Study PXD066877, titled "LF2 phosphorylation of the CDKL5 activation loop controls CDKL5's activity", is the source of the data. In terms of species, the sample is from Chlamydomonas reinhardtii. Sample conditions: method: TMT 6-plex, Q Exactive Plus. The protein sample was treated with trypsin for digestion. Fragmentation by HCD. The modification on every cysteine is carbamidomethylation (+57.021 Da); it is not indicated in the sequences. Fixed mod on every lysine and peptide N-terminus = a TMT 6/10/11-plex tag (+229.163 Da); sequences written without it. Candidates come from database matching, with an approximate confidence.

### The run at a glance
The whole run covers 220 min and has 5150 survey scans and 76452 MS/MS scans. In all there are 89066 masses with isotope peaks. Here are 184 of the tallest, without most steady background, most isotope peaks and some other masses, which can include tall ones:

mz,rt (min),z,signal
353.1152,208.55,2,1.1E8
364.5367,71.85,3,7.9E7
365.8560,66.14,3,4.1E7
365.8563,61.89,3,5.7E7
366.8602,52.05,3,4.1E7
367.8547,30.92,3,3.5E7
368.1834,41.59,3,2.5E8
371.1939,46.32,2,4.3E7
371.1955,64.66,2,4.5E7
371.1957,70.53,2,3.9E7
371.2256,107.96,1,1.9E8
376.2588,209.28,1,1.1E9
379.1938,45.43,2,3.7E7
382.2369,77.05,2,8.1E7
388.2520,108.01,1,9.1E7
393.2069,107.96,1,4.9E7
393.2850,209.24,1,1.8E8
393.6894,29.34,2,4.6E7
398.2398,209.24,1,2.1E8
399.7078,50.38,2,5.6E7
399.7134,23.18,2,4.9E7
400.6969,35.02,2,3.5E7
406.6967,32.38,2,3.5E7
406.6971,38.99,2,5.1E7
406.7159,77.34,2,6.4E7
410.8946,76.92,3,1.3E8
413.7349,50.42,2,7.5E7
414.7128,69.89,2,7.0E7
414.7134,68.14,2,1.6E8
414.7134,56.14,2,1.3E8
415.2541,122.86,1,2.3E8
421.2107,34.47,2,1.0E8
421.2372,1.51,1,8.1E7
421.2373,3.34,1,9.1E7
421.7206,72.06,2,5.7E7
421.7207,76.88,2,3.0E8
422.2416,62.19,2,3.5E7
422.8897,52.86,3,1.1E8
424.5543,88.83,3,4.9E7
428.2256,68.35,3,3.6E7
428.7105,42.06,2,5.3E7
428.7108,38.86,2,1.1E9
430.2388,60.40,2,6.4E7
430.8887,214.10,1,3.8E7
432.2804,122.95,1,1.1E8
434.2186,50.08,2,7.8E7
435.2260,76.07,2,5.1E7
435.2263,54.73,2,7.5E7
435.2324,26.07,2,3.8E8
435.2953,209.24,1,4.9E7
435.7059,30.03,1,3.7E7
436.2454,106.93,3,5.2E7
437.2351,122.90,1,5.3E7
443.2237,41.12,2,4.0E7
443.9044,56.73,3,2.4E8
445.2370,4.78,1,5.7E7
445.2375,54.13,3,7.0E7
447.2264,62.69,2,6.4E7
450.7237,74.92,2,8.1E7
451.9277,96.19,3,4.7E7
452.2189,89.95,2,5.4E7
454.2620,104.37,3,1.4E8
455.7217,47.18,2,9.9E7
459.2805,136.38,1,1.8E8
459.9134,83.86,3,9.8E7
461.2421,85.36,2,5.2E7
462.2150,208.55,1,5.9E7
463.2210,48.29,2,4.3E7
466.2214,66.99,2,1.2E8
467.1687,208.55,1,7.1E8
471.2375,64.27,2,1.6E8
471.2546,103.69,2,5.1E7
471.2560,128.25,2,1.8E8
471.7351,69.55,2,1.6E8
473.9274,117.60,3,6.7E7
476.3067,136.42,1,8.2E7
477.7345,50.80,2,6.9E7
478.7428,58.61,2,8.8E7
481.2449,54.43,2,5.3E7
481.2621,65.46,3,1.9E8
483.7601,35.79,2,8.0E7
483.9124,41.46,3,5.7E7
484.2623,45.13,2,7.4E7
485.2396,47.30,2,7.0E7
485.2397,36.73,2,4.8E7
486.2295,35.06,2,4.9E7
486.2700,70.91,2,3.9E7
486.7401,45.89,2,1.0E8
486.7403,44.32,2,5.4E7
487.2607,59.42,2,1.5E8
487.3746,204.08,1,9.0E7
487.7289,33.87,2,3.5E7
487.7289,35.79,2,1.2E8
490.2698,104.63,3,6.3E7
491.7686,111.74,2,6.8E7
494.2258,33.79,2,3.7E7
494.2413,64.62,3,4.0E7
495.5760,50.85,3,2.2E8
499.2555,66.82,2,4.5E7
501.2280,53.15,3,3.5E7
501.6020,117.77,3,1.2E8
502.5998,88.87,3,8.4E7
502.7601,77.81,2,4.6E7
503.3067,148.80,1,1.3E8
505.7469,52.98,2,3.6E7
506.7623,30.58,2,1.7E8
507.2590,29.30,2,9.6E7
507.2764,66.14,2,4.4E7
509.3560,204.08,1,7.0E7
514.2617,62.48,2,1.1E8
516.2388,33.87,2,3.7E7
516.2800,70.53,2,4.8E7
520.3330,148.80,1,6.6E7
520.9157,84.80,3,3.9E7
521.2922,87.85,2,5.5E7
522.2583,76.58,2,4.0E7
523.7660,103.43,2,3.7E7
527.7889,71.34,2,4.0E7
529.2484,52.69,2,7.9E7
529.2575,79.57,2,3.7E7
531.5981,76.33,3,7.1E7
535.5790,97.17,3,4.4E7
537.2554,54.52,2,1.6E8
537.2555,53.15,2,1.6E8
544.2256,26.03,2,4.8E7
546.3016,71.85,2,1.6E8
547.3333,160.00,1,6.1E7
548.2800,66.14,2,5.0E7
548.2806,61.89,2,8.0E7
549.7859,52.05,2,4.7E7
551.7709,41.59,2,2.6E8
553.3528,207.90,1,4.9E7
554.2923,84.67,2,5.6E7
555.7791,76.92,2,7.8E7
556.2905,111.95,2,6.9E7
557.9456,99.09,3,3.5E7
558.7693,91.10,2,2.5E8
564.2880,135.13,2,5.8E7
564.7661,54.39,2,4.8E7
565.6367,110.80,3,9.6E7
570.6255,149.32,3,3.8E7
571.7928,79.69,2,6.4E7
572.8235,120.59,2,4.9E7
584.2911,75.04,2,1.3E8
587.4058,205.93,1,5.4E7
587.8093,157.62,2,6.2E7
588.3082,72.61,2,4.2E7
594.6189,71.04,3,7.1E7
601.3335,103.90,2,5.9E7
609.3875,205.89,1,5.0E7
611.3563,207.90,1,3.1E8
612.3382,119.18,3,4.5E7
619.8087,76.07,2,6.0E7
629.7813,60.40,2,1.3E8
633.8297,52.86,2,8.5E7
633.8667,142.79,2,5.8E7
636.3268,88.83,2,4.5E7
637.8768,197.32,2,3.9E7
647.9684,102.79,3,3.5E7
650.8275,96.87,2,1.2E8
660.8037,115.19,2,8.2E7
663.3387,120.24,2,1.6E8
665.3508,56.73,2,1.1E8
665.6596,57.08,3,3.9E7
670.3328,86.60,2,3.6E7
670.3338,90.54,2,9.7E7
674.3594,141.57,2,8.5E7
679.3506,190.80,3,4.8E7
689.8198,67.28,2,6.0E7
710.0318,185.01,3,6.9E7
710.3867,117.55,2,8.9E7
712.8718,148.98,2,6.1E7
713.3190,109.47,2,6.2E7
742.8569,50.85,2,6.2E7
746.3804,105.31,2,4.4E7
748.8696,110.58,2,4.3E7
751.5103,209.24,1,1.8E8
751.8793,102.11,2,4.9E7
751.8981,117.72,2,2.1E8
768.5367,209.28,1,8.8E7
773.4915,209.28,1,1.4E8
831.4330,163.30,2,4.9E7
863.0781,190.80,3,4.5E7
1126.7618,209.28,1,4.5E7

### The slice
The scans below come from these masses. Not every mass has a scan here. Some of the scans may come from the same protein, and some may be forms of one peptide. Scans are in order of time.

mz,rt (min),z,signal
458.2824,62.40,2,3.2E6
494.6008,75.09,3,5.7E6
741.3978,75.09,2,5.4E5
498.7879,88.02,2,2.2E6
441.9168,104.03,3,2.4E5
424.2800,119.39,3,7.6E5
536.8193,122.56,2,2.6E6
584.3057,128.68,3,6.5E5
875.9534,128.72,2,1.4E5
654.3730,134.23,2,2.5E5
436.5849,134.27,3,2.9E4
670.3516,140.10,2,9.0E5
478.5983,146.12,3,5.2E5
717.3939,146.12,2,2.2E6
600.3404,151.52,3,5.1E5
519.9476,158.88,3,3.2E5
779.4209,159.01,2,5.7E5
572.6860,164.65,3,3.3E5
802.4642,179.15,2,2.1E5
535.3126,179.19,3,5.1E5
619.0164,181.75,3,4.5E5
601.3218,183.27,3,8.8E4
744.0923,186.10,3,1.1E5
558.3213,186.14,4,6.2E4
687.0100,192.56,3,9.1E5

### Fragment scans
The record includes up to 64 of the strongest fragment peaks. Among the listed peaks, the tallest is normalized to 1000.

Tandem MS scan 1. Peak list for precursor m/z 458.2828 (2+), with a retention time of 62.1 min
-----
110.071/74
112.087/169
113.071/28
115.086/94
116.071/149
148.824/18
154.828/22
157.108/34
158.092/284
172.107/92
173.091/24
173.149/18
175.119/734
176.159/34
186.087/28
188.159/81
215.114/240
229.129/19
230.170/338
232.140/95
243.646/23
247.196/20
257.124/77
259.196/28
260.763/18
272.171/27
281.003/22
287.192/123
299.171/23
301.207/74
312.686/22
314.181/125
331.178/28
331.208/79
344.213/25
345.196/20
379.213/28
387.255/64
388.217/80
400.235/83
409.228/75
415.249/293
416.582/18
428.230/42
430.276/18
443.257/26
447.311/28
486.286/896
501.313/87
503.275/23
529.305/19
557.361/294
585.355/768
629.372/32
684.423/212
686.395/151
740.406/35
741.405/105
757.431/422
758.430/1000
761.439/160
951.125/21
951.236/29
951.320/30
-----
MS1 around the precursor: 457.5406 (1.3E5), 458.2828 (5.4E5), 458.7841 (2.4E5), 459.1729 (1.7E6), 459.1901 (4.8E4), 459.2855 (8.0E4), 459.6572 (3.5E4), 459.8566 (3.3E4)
ID: GQAVVGR, very high, 99%
Peak identities: 112.087 [imm. R-NH3], 157.108 [y1-H2O], 158.092 [y1-NH3], 175.119 [y1], 215.114 [y2-NH3], 230.170 [cleaved tag], 232.140 [y2], 259.196 [a1], 287.192 [b1], 299.171 [internal QAV], 314.181 [y3-NH3], 331.208 [y3], 387.255 [a2], 415.249 [b2], 430.276 [y4], 486.286 [b3], 501.313 [y5], 557.361 [a4], 585.355 [b4], 629.372 [y6], 684.423 [b5]

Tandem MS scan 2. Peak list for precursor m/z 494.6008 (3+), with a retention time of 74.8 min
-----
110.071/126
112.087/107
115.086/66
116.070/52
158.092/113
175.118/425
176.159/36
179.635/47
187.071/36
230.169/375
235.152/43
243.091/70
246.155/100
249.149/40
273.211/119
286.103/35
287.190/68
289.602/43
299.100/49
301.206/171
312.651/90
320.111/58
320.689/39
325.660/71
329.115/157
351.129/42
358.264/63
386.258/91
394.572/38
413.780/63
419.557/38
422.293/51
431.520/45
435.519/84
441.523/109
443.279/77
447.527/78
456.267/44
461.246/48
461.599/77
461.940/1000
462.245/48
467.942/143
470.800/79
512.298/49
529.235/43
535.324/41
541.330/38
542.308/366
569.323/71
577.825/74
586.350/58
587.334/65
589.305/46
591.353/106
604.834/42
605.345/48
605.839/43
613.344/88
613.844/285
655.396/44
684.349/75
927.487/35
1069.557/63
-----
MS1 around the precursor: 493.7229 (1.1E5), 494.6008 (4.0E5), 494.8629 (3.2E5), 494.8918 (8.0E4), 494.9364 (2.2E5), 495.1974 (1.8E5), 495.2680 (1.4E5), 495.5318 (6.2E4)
ID: APAKNES(+79.97)AR, very high, 99%
Peak identities: 112.087 [imm. R-NH3], 158.092 [y1-NH3], 175.118 [y1], 230.169 [cleaved tag], 246.155 [y2], 273.211 [a1], 301.206 [b1], 320.111 [y5-NH3^2], 413.780 [b4^2], 461.940 [precursor-H3PO4^3], 470.800 [b5^2], 535.324 [b6^2], 542.308 [y8-H3PO4^2], 605.345 [b8-H3PO4^2]

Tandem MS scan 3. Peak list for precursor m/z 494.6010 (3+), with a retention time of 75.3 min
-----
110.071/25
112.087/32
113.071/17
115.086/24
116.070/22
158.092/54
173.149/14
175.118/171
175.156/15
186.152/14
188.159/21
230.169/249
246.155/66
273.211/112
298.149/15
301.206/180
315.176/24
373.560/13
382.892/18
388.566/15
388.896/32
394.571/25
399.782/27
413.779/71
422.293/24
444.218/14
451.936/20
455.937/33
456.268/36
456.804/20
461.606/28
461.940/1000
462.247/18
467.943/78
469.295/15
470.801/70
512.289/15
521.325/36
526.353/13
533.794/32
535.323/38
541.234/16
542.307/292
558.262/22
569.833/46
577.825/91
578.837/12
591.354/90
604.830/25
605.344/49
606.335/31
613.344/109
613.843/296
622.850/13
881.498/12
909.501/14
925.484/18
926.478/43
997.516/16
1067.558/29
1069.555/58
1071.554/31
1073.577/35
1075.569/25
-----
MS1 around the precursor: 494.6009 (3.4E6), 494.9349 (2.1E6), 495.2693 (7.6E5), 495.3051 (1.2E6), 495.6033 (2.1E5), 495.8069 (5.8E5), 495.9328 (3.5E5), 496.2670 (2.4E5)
The same precursor as scan 2. Recurring here: that scan's b1, b4^2, b5^2, b6^2, y1 and y2.
ID: APAKNES(+79.97)AR, very high, 99%
Peak identities: 112.087 [imm. R-NH3], 158.092 [y1-NH3], 175.118 [y1], 230.169 [cleaved tag], 246.155 [y2], 273.211 [a1], 301.206 [b1], 315.176 [y3-H3PO4], 413.779 [b4^2], 444.218 [y4-H3PO4], 461.940 [precursor-H3PO4^3], 469.295 [b3], 470.801 [b5^2], 526.353 [internal PAK], 535.323 [b6^2], 542.307 [y8-H3PO4^2], 558.262 [y5-H3PO4], 569.833 [b7-H3PO4^2], 605.344 [b8-H3PO4^2]

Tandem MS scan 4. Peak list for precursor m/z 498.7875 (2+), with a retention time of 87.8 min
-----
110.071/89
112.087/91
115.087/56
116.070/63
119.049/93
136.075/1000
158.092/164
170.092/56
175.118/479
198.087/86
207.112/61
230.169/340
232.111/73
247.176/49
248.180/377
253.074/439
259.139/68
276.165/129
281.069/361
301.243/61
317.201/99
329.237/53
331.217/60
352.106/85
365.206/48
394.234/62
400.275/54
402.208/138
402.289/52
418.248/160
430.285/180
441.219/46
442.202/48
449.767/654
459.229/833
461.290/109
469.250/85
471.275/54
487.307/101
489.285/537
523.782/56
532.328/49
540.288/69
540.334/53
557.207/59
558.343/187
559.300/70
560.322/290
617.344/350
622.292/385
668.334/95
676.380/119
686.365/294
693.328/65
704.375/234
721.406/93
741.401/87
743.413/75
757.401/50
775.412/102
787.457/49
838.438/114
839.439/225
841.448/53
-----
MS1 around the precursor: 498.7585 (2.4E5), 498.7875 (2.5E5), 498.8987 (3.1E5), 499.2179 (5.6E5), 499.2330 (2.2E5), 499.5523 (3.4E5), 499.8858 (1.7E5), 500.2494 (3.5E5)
ID: VASAYTR, very high, 99%
Peak identities: 112.087 [imm. R-NH3], 136.075 [imm. Y], 158.092 [y1-NH3], 175.118 [y1], 230.169 [cleaved tag], 259.139 [y2-NH3], 276.165 [y2], 301.243 [a1], 329.237 [b1], 400.275 [b2], 487.307 [b3], 540.334 [b4-H2O], 558.343 [b4], 668.334 [y6], 721.406 [b5]

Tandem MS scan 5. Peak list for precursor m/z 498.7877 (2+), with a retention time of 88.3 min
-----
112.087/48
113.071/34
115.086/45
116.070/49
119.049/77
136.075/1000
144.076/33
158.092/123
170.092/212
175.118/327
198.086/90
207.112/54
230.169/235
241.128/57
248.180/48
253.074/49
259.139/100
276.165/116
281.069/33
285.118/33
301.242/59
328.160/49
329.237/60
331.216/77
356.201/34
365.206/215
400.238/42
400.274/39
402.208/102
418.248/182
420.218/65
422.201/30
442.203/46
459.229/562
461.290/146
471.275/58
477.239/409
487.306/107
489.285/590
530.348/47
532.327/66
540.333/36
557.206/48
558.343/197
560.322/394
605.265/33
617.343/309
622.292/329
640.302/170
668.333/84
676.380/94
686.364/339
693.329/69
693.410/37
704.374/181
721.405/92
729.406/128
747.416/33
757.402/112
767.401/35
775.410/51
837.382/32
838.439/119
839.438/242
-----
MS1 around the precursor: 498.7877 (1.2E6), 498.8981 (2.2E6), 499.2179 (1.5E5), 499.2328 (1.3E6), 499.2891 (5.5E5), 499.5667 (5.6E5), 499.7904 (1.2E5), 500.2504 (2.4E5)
The same precursor as scan 4. The peaks in common include scan 4's b1, b2, b3, b4, b5, y1, y2 and y6.
ID: VASAYTR, very high, 99%
Peak identities: 112.087 [imm. R-NH3], 136.075 [imm. Y], 158.092 [y1-NH3], 175.118 [y1], 230.169 [cleaved tag], 259.139 [y2-NH3], 276.165 [y2], 301.242 [a1], 329.237 [b1], 400.274 [b2], 422.201 [y3-NH3], 487.306 [b3], 530.348 [a4], 540.333 [b4-H2O], 558.343 [b4], 668.333 [y6], 693.410 [a5], 721.405 [b5]

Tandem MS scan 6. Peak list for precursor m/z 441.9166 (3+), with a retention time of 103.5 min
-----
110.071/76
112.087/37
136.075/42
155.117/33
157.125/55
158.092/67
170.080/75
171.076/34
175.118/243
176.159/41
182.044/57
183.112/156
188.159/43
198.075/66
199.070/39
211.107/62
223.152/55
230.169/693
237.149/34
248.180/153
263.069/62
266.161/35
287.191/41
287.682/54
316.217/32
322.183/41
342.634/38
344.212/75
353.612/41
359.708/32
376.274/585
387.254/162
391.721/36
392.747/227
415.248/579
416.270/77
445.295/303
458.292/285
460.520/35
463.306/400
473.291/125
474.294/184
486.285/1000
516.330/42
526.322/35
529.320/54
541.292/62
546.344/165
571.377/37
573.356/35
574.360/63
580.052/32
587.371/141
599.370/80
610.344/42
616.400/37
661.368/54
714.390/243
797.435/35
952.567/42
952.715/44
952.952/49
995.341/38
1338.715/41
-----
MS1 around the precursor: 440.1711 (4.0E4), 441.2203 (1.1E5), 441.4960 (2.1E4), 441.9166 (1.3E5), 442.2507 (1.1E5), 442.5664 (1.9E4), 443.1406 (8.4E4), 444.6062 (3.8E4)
ID: GGAALDM(+15.99)SK, very high, 99%
Peak identities: 223.152 [y2-H2O^2], 230.169 [cleaved tag], 263.069 [internal DM(+15.99)], 287.191 [b1], 316.217 [a2], 344.212 [b2], 376.274 [y1], 387.254 [a3], 415.248 [b3], 445.295 [y2-H2O], 458.292 [a4], 463.306 [y2], 486.285 [b4], 546.344 [y3-CH4SO], 571.377 [a5], 599.370 [b5], 610.344 [y3], 661.368 [y4-CH4SO], 714.390 [b6], 797.435 [b7-CH4SO]

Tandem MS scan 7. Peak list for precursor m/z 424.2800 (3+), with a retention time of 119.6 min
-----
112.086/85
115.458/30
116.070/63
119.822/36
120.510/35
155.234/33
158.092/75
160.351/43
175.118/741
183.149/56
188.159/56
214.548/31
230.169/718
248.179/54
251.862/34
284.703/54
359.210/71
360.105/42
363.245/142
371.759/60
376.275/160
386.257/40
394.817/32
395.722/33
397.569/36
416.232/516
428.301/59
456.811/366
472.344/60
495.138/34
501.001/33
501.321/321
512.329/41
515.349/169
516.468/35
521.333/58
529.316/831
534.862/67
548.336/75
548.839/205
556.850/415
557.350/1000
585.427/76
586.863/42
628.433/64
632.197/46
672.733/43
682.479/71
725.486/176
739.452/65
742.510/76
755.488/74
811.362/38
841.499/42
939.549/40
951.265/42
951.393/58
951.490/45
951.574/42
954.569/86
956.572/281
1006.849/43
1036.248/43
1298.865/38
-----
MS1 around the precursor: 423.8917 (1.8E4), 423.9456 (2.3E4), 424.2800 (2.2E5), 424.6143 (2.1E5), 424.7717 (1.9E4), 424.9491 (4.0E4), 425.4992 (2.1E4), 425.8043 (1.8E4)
ID: EGLPLKR, very high, 99%
Peak identities: 112.086 [imm. R-NH3], 158.092 [y1-NH3], 175.118 [y1], 230.169 [cleaved tag], 359.210 [b1], 363.245 [y4-NH3^2], 371.759 [y4^2], 416.232 [b2], 428.301 [y5^2], 456.811 [y6^2], 501.321 [a3], 515.349 [y2-NH3], 529.316 [b3], 628.433 [y3-NH3], 725.486 [y4-NH3], 739.452 [b5], 742.510 [y4]

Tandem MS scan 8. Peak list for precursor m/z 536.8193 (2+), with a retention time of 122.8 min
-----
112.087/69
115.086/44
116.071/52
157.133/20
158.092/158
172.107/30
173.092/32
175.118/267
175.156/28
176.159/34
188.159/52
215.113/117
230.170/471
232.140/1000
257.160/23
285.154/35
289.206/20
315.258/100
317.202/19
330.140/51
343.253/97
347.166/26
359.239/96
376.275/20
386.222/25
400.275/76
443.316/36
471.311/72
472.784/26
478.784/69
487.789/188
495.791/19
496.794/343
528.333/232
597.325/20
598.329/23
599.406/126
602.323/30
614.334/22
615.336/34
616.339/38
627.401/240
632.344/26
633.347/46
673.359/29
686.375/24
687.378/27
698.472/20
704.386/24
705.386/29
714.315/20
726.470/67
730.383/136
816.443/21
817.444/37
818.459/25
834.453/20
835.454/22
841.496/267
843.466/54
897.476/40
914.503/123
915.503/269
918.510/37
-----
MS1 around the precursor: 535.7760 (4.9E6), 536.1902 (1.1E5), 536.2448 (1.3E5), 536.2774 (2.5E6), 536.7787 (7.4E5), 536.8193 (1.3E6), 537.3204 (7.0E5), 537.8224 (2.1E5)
ID: LGAGVVDGR, very high, 99%
Peak identities: 112.087 [imm. R-NH3], 158.092 [y1-NH3], 175.118 [y1], 215.113 [y2-NH3], 230.170 [cleaved tag], 232.140 [y2], 285.154 [internal GAGV], 315.258 [a1], 330.140 [y3-NH3], 343.253 [b1], 347.166 [y3], 400.275 [b2], 443.316 [a3], 471.311 [b3], 528.333 [b4], 599.406 [a5], 602.323 [y6], 627.401 [b5], 673.359 [y7], 698.472 [a6], 726.470 [b6], 730.383 [y8], 841.496 [b7]

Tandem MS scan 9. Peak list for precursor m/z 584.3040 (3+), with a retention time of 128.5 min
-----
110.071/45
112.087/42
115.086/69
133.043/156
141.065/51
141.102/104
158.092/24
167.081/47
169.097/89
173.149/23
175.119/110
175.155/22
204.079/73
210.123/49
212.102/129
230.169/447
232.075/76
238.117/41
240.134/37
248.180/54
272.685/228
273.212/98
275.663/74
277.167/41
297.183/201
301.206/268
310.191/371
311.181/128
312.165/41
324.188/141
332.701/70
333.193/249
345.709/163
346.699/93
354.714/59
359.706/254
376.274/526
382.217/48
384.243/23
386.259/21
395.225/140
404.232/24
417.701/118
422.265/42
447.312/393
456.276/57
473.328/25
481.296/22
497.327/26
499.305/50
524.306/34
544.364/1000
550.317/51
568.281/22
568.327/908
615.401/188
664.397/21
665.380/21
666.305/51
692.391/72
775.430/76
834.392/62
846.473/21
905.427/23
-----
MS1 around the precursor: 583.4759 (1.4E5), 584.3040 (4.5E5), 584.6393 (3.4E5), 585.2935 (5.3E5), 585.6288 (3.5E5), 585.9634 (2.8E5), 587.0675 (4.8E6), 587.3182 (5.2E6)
ID: APTS(+79.97)PAAACAPAK, very high, 98%
Peak identities: 133.043 [imm. C(cam)], 141.102 [internal PA-CO], 169.097 [internal PA], 204.079 [internal AC-CO], 230.169 [cleaved tag], 232.075 [internal AC], 240.134 [internal PAA], 272.685 [y3^2], 273.212 [a1], 301.206 [b1], 376.274 [y1], 447.312 [y2], 481.296 [b3-H2O], 499.305 [b3], 544.364 [y3], 568.327 [b4-H3PO4], 615.401 [y4], 665.380 [b5-H3PO4], 666.305 [b4], 775.430 [y5], 834.392 [b6], 846.473 [y6], 905.427 [b7]

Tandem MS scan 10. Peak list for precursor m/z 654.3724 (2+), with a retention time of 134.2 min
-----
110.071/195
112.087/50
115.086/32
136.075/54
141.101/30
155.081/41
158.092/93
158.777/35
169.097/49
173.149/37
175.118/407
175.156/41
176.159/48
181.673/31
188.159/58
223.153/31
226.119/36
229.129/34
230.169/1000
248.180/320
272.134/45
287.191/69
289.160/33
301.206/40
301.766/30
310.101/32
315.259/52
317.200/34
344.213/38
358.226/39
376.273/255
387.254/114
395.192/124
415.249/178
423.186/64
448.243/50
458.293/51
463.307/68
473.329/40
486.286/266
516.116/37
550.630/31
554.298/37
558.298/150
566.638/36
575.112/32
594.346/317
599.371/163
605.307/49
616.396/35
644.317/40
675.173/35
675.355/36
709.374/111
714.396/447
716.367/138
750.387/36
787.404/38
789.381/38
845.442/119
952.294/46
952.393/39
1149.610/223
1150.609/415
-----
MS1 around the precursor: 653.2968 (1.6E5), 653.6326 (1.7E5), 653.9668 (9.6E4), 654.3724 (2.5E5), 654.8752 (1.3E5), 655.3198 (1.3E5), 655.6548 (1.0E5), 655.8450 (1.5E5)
Relative to scan 6, the neutral mass is about 16.00 Da lighter. The peaks in common include scan 6's b1, b2, b3, b4, b5, b6, y1 and y2. Shifted by that mass: scan 6's y3 to 594.346.
ID: GGAALDMSK, very high, 99%
Peak identities: 230.169 [cleaved tag], 287.191 [b1], 344.213 [b2], 376.273 [y1], 387.254 [a3], 415.249 [b3], 458.293 [a4], 463.307 [y2], 486.286 [b4], 594.346 [y3], 599.371 [b5], 709.374 [y4], 714.396 [b6], 845.442 [b7]

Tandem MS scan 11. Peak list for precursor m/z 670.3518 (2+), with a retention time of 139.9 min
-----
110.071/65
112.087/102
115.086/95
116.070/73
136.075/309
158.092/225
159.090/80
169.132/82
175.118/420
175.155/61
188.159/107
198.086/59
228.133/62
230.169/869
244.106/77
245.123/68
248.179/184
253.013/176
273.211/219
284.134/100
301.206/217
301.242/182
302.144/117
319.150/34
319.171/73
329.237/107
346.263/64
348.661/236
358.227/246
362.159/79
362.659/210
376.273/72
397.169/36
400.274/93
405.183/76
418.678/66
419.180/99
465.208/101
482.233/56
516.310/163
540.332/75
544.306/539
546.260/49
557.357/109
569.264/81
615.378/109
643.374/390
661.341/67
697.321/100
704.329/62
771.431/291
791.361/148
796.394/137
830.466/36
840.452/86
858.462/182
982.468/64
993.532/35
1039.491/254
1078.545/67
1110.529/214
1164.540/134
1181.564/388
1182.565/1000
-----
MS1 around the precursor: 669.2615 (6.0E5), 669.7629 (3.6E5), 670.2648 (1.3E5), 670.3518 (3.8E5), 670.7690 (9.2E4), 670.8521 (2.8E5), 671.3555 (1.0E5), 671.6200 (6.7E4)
ID: AGWVQSYGSR, very high, 99%
Peak identities: 112.087 [imm. R-NH3], 136.075 [imm. Y], 158.092 [y1-NH3], 159.090 [imm. W], 175.118 [y1], 228.133 [internal VQ], 230.169 [cleaved tag], 244.106 [internal GW], 245.123 [y2-NH3], 273.211 [a1], 301.206 [b1], 302.144 [y3-NH3], 319.171 [y3], 358.227 [b2], 465.208 [y4-NH3], 482.233 [y4], 516.310 [a3], 544.306 [b3], 569.264 [y5], 615.378 [a4], 643.374 [b4], 661.341 [precursor-H2O^2], 697.321 [y6], 771.431 [b5], 796.394 [y7], 830.466 [a6], 840.452 [b6-H2O], 858.462 [b6], 982.468 [y8], 1039.491 [y9], 1078.545 [b8]

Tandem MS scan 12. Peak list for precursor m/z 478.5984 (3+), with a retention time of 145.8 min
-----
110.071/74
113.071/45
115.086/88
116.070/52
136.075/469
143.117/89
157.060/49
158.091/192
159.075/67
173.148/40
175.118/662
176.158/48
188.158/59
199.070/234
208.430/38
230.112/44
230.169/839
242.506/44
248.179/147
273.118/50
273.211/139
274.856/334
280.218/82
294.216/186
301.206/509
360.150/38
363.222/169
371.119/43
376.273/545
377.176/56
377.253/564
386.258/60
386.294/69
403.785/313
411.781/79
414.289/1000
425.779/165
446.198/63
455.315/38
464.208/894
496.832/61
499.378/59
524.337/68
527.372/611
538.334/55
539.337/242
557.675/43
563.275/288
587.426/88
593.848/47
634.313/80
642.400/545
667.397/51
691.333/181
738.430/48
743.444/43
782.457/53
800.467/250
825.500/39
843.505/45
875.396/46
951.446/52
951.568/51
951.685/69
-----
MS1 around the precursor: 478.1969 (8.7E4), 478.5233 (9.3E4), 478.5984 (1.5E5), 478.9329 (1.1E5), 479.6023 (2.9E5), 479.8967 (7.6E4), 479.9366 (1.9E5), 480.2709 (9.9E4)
ID: ALLDTGAVSSDR, very high, 99%
Peak identities: 158.091 [y1-NH3], 159.075 [internal TG], 175.118 [y1], 230.112 [internal TGA], 230.169 [cleaved tag], 273.118 [y2-NH3], 273.211 [a1], 301.206 [b1], 360.150 [y3-NH3], 377.176 [y3], 386.294 [a2], 414.289 [b2], 446.198 [y4-H2O], 464.208 [y4], 499.378 [a3], 527.372 [b3], 563.275 [y5], 634.313 [y6], 642.400 [b4], 691.333 [y7], 743.444 [b5], 782.457 [b6-H2O], 800.467 [b6]

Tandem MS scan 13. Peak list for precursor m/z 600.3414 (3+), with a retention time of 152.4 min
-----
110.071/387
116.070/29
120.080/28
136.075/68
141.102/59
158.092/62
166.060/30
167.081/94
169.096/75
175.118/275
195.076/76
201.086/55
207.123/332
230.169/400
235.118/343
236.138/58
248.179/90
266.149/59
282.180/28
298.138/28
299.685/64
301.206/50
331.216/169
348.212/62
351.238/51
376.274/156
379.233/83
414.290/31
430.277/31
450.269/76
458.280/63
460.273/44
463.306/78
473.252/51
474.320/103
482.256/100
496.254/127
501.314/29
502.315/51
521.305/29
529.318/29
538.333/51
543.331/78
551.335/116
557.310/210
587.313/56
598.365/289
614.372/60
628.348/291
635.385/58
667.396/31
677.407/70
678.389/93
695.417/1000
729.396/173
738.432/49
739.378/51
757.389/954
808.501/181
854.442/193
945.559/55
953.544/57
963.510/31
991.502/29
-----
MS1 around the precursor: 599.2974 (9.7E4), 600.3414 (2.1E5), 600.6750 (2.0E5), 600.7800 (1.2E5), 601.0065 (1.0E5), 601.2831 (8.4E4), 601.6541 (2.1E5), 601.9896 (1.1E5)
ID: TPEAEPHLPPALAAR, very high, 99%
Peak identities: 110.071 [imm. H], 141.102 [internal PA-CO], 158.092 [y1-NH3], 169.096 [internal PA], 175.118 [y1], 201.086 [internal EA], 207.123 [internal PH-CO], 230.169 [cleaved tag], 235.118 [internal PH], 266.149 [internal PPA], 282.180 [internal PAL], 298.138 [internal PEA], 299.685 [y6^2], 331.216 [b1], 348.212 [y7^2], 379.233 [internal LPPA], 430.277 [y4], 450.269 [internal PPALA], 496.254 [b7^2], 501.314 [y5], 521.305 [internal PPALAA], 529.318 [a3], 557.310 [b3], 598.365 [y6], 628.348 [b4], 678.389 [y7-NH3], 695.417 [y7], 729.396 [a5], 739.378 [b5-H2O], 757.389 [b5], 808.501 [y8], 854.442 [b6], 945.559 [y9], 963.510 [a7], 991.502 [b7]

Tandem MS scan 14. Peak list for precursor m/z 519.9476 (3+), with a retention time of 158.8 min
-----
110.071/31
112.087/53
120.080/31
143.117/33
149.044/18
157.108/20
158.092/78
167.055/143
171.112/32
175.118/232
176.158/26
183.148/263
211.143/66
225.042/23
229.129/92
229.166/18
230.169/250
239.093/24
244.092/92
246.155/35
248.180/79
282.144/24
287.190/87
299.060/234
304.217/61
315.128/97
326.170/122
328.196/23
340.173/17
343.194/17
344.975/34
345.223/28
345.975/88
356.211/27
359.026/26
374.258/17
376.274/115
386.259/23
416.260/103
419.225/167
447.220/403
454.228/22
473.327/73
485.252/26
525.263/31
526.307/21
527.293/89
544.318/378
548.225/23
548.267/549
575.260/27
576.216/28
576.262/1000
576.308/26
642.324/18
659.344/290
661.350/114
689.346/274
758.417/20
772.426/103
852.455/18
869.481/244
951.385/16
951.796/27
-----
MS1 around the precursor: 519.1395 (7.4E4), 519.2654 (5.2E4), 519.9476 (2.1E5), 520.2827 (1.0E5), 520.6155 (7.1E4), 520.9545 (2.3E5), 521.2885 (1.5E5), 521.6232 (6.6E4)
ID: GCELPLDQAVAR, very high, 99%
Peak identities: 112.087 [imm. R-NH3], 143.117 [internal AV-CO], 157.108 [y1-H2O], 158.092 [y1-NH3], 171.112 [internal AV], 175.118 [y1], 183.148 [internal LP-CO], 211.143 [internal LP], 229.129 [y2-NH3], 230.169 [cleaved tag], 244.092 [internal DQ], 246.155 [y2], 287.190 [b1], 315.128 [internal DQA], 326.170 [internal PLD], 328.196 [y3-NH3], 345.223 [y3], 416.260 [y4], 419.225 [a2], 447.220 [b2], 454.228 [internal PLDQ], 525.263 [internal PLDQA], 527.293 [y5-NH3], 544.318 [y5], 548.267 [a3], 576.262 [b3], 642.324 [y6-NH3], 659.344 [y6], 661.350 [a4], 689.346 [b4], 772.426 [y7], 852.455 [y8-NH3], 869.481 [y8]

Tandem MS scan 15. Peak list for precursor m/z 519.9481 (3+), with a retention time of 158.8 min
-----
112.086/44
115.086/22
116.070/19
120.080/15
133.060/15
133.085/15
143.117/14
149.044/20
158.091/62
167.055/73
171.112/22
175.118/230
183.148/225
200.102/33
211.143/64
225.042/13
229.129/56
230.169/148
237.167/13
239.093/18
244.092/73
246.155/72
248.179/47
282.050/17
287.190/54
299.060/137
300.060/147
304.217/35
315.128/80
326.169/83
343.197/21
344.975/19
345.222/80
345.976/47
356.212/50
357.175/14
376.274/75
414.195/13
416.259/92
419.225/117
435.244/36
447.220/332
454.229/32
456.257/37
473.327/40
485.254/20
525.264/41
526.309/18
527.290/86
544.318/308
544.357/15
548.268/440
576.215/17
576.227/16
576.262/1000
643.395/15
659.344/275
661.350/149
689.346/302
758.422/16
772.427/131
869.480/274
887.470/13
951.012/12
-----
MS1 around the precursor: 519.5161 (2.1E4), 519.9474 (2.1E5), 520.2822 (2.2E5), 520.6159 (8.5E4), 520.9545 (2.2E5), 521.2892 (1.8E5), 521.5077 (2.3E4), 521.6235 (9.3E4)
Same precursor as scan 14 and at about the same time. The peaks in common include that scan's y1, y2, y3, y4, y5, y6, y7 and y8.
ID: GCELPLDQAVAR, very high, 99%
Peak identities: 112.086 [imm. R-NH3], 143.117 [internal AV-CO], 158.091 [y1-NH3], 171.112 [internal AV], 175.118 [y1], 183.148 [internal LP-CO], 200.102 [internal QA], 211.143 [internal LP], 229.129 [y2-NH3], 230.169 [cleaved tag], 244.092 [internal DQ], 246.155 [y2], 287.190 [b1], 315.128 [internal DQA], 326.169 [internal PLD], 345.222 [y3], 357.175 [internal LDQ], 414.195 [internal DQAV], 416.259 [y4], 419.225 [a2], 435.244 [y8^2], 447.220 [b2], 454.229 [internal PLDQ], 525.264 [internal PLDQA], 527.290 [y5-NH3], 544.318 [y5], 548.268 [a3], 576.262 [b3], 659.344 [y6], 661.350 [a4], 689.346 [b4], 772.427 [y7], 869.480 [y8]

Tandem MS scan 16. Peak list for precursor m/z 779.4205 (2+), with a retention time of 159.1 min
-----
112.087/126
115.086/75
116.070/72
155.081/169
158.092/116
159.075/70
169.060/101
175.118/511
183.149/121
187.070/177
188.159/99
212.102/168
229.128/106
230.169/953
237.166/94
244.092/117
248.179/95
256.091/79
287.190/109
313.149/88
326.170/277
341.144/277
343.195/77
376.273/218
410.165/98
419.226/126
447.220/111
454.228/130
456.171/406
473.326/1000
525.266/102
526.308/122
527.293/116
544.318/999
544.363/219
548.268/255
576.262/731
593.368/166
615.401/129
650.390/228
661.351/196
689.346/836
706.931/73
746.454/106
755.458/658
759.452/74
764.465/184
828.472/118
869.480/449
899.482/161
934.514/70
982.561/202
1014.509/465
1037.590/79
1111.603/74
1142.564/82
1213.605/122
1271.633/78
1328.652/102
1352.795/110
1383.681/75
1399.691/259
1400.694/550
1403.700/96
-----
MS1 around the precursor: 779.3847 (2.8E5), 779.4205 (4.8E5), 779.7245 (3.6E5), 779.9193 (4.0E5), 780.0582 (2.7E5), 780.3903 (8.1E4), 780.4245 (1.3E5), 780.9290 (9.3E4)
Same neutral mass as scan 15, at another charge and at about the same time. The peaks in common include that scan's b1, b2, b3, b4, y1, y5 and y8.
ID: GCELPLDQAVAR, very high, 99%
Peak identities: 112.087 [imm. R-NH3], 158.092 [y1-NH3], 175.118 [y1], 229.128 [y2-NH3], 230.169 [cleaved tag], 287.190 [b1], 326.170 [internal PLD], 419.226 [a2], 447.220 [b2], 454.228 [internal PLDQ], 525.266 [internal PLDQA], 527.293 [y5-NH3], 544.318 [y5], 548.268 [a3], 576.262 [b3], 661.351 [a4], 689.346 [b4], 869.480 [y8], 899.482 [b6], 982.561 [y9], 1014.509 [b7], 1111.603 [y10], 1142.564 [b8], 1213.605 [b9], 1271.633 [y11]

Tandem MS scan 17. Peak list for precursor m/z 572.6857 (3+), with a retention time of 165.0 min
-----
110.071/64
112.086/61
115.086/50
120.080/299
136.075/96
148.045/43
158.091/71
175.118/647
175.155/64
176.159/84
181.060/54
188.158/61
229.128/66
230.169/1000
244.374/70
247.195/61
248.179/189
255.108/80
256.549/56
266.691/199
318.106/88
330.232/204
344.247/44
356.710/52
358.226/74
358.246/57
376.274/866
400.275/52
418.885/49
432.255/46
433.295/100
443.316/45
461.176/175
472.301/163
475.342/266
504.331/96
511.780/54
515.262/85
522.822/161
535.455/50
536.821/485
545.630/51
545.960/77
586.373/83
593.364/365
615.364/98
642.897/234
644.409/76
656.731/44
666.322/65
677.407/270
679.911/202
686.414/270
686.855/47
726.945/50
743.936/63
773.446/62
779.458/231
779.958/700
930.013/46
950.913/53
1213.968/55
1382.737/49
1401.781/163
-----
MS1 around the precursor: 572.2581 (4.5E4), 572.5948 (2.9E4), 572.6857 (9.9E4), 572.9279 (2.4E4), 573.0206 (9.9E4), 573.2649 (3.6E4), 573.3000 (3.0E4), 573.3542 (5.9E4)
ID: QKVEEIVSVAR, very high, 99%
Peak identities: 112.086 [imm. R-NH3], 158.091 [y1-NH3], 175.118 [y1], 229.128 [y2-NH3], 230.169 [cleaved tag], 330.232 [a1], 358.226 [b1], 358.246 [b2^2], 432.255 [y4], 472.301 [b4^2], 536.821 [b5^2], 586.373 [internal KVE], 593.364 [b6^2], 642.897 [b7^2], 644.409 [y6], 677.407 [b8-H2O^2], 679.911 [y10^2], 686.414 [b8^2], 726.945 [b9-H2O^2], 773.446 [y7]

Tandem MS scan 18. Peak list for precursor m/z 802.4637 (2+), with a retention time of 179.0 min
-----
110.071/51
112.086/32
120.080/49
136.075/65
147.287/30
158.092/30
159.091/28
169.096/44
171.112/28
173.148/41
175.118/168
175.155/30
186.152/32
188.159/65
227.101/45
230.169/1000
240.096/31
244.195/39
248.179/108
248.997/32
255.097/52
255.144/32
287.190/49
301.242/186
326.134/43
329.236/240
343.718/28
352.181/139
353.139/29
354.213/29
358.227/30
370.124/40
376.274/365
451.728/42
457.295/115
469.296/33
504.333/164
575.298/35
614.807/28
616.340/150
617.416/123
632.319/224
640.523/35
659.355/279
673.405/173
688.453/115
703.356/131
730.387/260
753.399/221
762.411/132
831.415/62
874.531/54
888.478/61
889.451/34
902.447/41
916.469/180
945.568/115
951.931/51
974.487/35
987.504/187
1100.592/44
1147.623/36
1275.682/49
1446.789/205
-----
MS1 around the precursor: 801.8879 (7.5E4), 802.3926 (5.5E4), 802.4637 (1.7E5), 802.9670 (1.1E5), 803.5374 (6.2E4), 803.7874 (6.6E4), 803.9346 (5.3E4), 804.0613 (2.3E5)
ID: VQSDAWALQK, very high, 99%
Peak identities: 159.091 [imm. W], 230.169 [cleaved tag], 301.242 [a1], 329.236 [b1], 376.274 [y1], 457.295 [b2], 504.333 [y2], 617.416 [y3], 659.355 [b4], 688.453 [y4], 730.387 [b5], 874.531 [y5], 888.478 [a6], 916.469 [b6], 945.568 [y6], 987.504 [b7], 1100.592 [b8], 1147.623 [y8], 1275.682 [y9]

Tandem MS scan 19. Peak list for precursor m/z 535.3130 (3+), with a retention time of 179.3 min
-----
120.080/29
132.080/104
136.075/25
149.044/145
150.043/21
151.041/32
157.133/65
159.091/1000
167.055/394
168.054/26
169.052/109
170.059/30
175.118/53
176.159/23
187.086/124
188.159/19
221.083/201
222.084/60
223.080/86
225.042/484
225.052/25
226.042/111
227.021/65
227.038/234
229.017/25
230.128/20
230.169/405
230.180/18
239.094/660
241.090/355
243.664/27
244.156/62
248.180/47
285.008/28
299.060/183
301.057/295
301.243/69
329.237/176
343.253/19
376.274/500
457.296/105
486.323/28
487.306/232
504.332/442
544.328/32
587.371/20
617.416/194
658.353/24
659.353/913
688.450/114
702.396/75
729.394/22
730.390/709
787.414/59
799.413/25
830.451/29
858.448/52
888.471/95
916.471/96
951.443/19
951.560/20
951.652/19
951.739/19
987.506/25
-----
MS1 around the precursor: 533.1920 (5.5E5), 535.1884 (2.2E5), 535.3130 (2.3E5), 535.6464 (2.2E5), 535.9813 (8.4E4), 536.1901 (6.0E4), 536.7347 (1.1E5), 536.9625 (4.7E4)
The same neutral mass as scan 18, in a different charge state and at about the same time. The peaks in common include that scan's b4, b5, b6, b7, y1, y2, y3 and y4.
ID: VQSDAWALQK, very high, 99%
Peak identities: 159.091 [imm. W], 230.169 [cleaved tag], 244.156 [y2-NH3^2], 301.243 [a1], 329.237 [b1], 376.274 [y1], 457.296 [b2], 486.323 [y2-H2O], 487.306 [y2-NH3], 504.332 [y2], 544.328 [b3], 617.416 [y3], 659.353 [b4], 688.450 [y4], 702.396 [a5], 730.390 [b5], 888.471 [a6], 916.471 [b6], 987.506 [b7]

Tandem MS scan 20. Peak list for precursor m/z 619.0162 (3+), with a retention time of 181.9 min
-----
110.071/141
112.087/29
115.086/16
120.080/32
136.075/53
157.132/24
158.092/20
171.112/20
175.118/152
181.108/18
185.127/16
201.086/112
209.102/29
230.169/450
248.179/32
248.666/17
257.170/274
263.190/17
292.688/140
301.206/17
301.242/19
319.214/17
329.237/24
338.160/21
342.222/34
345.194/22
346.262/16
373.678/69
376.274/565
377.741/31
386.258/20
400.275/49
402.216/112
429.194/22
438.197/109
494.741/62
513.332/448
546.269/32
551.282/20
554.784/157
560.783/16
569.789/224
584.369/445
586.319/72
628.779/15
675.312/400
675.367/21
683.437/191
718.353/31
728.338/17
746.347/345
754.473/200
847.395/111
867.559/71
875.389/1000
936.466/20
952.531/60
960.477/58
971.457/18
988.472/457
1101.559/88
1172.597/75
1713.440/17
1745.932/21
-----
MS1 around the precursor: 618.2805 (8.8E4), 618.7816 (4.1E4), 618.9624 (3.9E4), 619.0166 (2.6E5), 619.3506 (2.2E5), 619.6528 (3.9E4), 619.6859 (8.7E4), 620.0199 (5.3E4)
ID: GDSGEAELLAVAHK, very high, 99%
Peak identities: 110.071 [imm. H], 157.132 [internal LA-CO], 171.112 [internal AV], 181.108 [internal AH-CO], 185.127 [internal LA], 201.086 [internal EA], 209.102 [internal AH], 230.169 [cleaved tag], 257.170 [y2^2], 292.688 [y3^2], 342.222 [y4^2], 376.274 [y1], 377.741 [y5^2], 402.216 [b2], 513.332 [y2], 546.269 [b4], 584.369 [y3], 675.312 [b5], 683.437 [y4], 718.353 [a6], 728.338 [b6-H2O], 746.347 [b6], 754.473 [y5], 847.395 [a7], 867.559 [y6], 875.389 [b7], 960.477 [a8], 988.472 [b8], 1101.559 [b9], 1172.597 [b10]

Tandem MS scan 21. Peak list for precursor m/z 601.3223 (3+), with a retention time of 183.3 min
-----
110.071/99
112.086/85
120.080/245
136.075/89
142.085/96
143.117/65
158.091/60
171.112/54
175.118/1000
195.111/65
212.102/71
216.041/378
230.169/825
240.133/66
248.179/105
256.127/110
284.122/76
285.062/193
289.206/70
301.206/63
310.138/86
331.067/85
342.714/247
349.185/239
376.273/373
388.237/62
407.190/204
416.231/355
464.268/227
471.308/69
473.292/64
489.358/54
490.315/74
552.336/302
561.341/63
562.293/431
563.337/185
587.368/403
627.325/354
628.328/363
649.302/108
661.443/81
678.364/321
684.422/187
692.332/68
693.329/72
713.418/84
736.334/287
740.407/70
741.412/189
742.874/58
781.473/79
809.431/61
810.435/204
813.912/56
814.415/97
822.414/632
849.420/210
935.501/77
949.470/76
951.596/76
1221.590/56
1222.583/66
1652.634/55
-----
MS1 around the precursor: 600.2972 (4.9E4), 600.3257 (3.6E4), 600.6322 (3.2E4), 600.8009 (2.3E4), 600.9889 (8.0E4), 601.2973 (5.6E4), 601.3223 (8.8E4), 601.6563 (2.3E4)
ID: SFVDSGILSGRYDR selected as M+1, very high, 99%
Peak identities: 112.086 [imm. R-NH3], 120.080 [imm. F], 136.075 [imm. Y], 158.091 [y1-NH3], 175.118 [y1], 230.169 [cleaved tag], 289.206 [a1], 464.268 [b2], 562.293 [y10^2], 563.337 [b3], 649.302 [y5-NH3], 678.364 [b4], 736.334 [y6-NH3], 742.874 [y13^2], 813.912 [b13^2], 814.415 [b13^2 M+1], 822.414 [b6], 849.420 [y7-NH3], 935.501 [b7], 1221.590 [y11-NH3], 1222.583 [y11-NH3 M+1]

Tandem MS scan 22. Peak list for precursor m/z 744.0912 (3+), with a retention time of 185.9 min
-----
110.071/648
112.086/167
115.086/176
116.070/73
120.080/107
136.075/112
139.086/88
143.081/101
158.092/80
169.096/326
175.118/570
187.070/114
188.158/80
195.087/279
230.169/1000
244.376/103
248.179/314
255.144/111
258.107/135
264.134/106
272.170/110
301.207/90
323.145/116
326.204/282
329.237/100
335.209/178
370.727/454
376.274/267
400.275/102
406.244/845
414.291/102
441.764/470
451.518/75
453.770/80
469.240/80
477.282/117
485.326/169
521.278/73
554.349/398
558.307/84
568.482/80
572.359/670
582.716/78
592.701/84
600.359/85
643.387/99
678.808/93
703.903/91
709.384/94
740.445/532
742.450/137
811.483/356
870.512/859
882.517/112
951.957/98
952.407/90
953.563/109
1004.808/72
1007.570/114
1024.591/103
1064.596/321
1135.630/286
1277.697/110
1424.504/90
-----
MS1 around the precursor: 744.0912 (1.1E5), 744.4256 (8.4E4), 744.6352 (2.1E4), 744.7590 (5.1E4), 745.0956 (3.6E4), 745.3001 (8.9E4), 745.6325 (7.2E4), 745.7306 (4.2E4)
ID: LAASPAAAAAAAGHGAVVQLQR, very high, 99%
Peak identities: 110.071 [imm. H], 112.086 [imm. R-NH3], 115.086 [internal AA-CO], 143.081 [internal AA], 158.092 [y1-NH3], 169.096 [internal PA], 175.118 [y1], 195.087 [internal GH], 230.169 [cleaved tag], 323.145 [internal AGHG], 414.291 [b2], 485.326 [b3], 554.349 [b4-H2O], 572.359 [b4], 643.387 [y5], 709.384 [b15^2], 740.445 [b6], 742.450 [y6], 811.483 [b7], 870.512 [y8], 882.517 [b8], 953.563 [b9], 1007.570 [y9], 1024.591 [b10], 1064.596 [y10], 1135.630 [y11], 1277.697 [y13]

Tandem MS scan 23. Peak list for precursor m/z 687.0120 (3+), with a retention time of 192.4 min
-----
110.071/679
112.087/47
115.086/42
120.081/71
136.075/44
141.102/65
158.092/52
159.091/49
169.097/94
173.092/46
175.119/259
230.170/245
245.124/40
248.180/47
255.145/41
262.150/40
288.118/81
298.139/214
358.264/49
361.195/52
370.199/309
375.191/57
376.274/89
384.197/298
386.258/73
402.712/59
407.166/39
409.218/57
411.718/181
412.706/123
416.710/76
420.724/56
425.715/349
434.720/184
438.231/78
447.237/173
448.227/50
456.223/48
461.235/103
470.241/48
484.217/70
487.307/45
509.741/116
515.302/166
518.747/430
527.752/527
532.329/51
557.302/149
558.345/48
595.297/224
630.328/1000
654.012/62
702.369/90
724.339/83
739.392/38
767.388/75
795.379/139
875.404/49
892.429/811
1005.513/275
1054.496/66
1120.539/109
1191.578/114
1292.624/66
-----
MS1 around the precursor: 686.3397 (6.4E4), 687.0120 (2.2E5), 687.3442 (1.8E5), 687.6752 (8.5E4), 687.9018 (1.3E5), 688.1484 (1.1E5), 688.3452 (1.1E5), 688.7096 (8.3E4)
ID: GVEDHTADIPAEWFSR, high, 90%
Peak identities: 110.071 [imm. H], 112.087 [imm. R-NH3], 120.081 [imm. F], 141.102 [internal PA-CO], 158.092 [y1-NH3], 159.091 [imm. W], 169.097 [internal PA], 173.092 [internal TA], 175.119 [y1], 230.170 [cleaved tag], 245.124 [y2-NH3], 262.150 [y2], 288.118 [internal TAD], 298.139 [internal PAE], 358.264 [a2], 375.191 [b5-H2O^2], 384.197 [b5^2], 386.258 [b2], 409.218 [y3], 425.715 [b6-H2O^2], 434.720 [b6^2], 461.235 [b7-H2O^2], 470.241 [b7^2], 484.217 [internal PAEW], 487.307 [a3], 515.302 [b3], 518.747 [b8-H2O^2], 527.752 [b8^2], 595.297 [y4], 630.328 [b4], 724.339 [y5], 739.392 [a5], 767.388 [b5], 795.379 [y6], 875.404 [y7-NH3], 892.429 [y7], 1005.513 [y8], 1054.496 [b8], 1120.539 [y9], 1191.578 [y10], 1292.624 [y11]

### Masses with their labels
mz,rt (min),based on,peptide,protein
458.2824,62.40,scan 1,GQAVVGR,5-methyltetrahydropteroyltriglutamate--homocysteine S-methyltransferase (A8JH37)
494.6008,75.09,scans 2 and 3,APAKNES(+79.97)AR,Uncharacterized protein (A0A2K3CYS9)
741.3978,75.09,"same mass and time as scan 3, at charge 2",APAKNES(+79.97)AR,Uncharacterized protein (A0A2K3CYS9)
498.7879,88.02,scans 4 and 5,VASAYTR,5-methyltetrahydropteroyltriglutamate--homocysteine S-methyltransferase (A8JH37)
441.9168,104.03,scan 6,GGAALDM(+15.99)SK,5-methyltetrahydropteroyltriglutamate--homocysteine S-methyltransferase (A8JH37)
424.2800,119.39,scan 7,EGLPLKR,5-methyltetrahydropteroyltriglutamate--homocysteine S-methyltransferase (A8JH37)
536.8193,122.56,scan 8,LGAGVVDGR,5-methyltetrahydropteroyltriglutamate--homocysteine S-methyltransferase (A8JH37)
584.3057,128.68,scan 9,APTS(+79.97)PAAACAPAK,Uncharacterized protein (A0A2K3CYS9)
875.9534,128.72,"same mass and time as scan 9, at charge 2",APTS(+79.97)PAAACAPAK,Uncharacterized protein (A0A2K3CYS9)
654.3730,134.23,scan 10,GGAALDMSK,5-methyltetrahydropteroyltriglutamate--homocysteine S-methyltransferase (A8JH37)
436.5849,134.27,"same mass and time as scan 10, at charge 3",GGAALDMSK,5-methyltetrahydropteroyltriglutamate--homocysteine S-methyltransferase (A8JH37)
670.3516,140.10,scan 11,AGWVQSYGSR,5-methyltetrahydropteroyltriglutamate--homocysteine S-methyltransferase (A8JH37)
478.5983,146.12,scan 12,ALLDTGAVSSDR,5-methyltetrahydropteroyltriglutamate--homocysteine S-methyltransferase (A8JH37)
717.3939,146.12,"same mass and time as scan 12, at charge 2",ALLDTGAVSSDR,5-methyltetrahydropteroyltriglutamate--homocysteine S-methyltransferase (A8JH37)
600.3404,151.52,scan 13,TPEAEPHLPPALAAR,5-methyltetrahydropteroyltriglutamate--homocysteine S-methyltransferase (A8JH37)
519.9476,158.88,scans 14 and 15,GCELPLDQAVAR,5-methyltetrahydropteroyltriglutamate--homocysteine S-methyltransferase (A8JH37)
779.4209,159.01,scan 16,GCELPLDQAVAR,5-methyltetrahydropteroyltriglutamate--homocysteine S-methyltransferase (A8JH37)
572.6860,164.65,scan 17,QKVEEIVSVAR,5-methyltetrahydropteroyltriglutamate--homocysteine S-methyltransferase (A8JH37)
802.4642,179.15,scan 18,VQSDAWALQK,5-methyltetrahydropteroyltriglutamate--homocysteine S-methyltransferase (A8JH37)
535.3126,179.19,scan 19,VQSDAWALQK,5-methyltetrahydropteroyltriglutamate--homocysteine S-methyltransferase (A8JH37)
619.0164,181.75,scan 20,GDSGEAELLAVAHK,5-methyltetrahydropteroyltriglutamate--homocysteine S-methyltransferase (A8JH37)
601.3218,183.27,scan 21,SFVDSGILSGRYDR selected as M+1,5-methyltetrahydropteroyltriglutamate--homocysteine S-methyltransferase (A8JH37)
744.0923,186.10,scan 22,LAASPAAAAAAAGHGAVVQLQR,5-methyltetrahydropteroyltriglutamate--homocysteine S-methyltransferase (A8JH37)
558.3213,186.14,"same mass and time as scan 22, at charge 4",LAASPAAAAAAAGHGAVVQLQR,5-methyltetrahydropteroyltriglutamate--homocysteine S-methyltransferase (A8JH37)
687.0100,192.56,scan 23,GVEDHTADIPAEWFSR,5-methyltetrahydropteroyltriglutamate--homocysteine S-methyltransferase (A8JH37)

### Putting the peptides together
- Scans 1, 4, 5, 6, 7, 8, 10, 11, 12, 13, 14, 15, 16, 17, 18, 19, 20, 21, 22 and 23: 15 peptides of 5-methyltetrahydropteroyltriglutamate--homocysteine S-methyltransferase (CHLRE_03g180750v5, A8JH37). These scans cover residues 31-54, 100-108, 150-156, 175-186, 296-304, 319-330, 355-369, 375-407, 413-428, 525-534, 558-564, 624-630 and 729-742 of its 815 residues.
- Scans 2, 3 and 9: 2 peptides of Uncharacterized protein (CHLRE_14g632350v5, A0A2K3CYS9). These scans cover residues 18-30 and 346-354 of its 394 residues.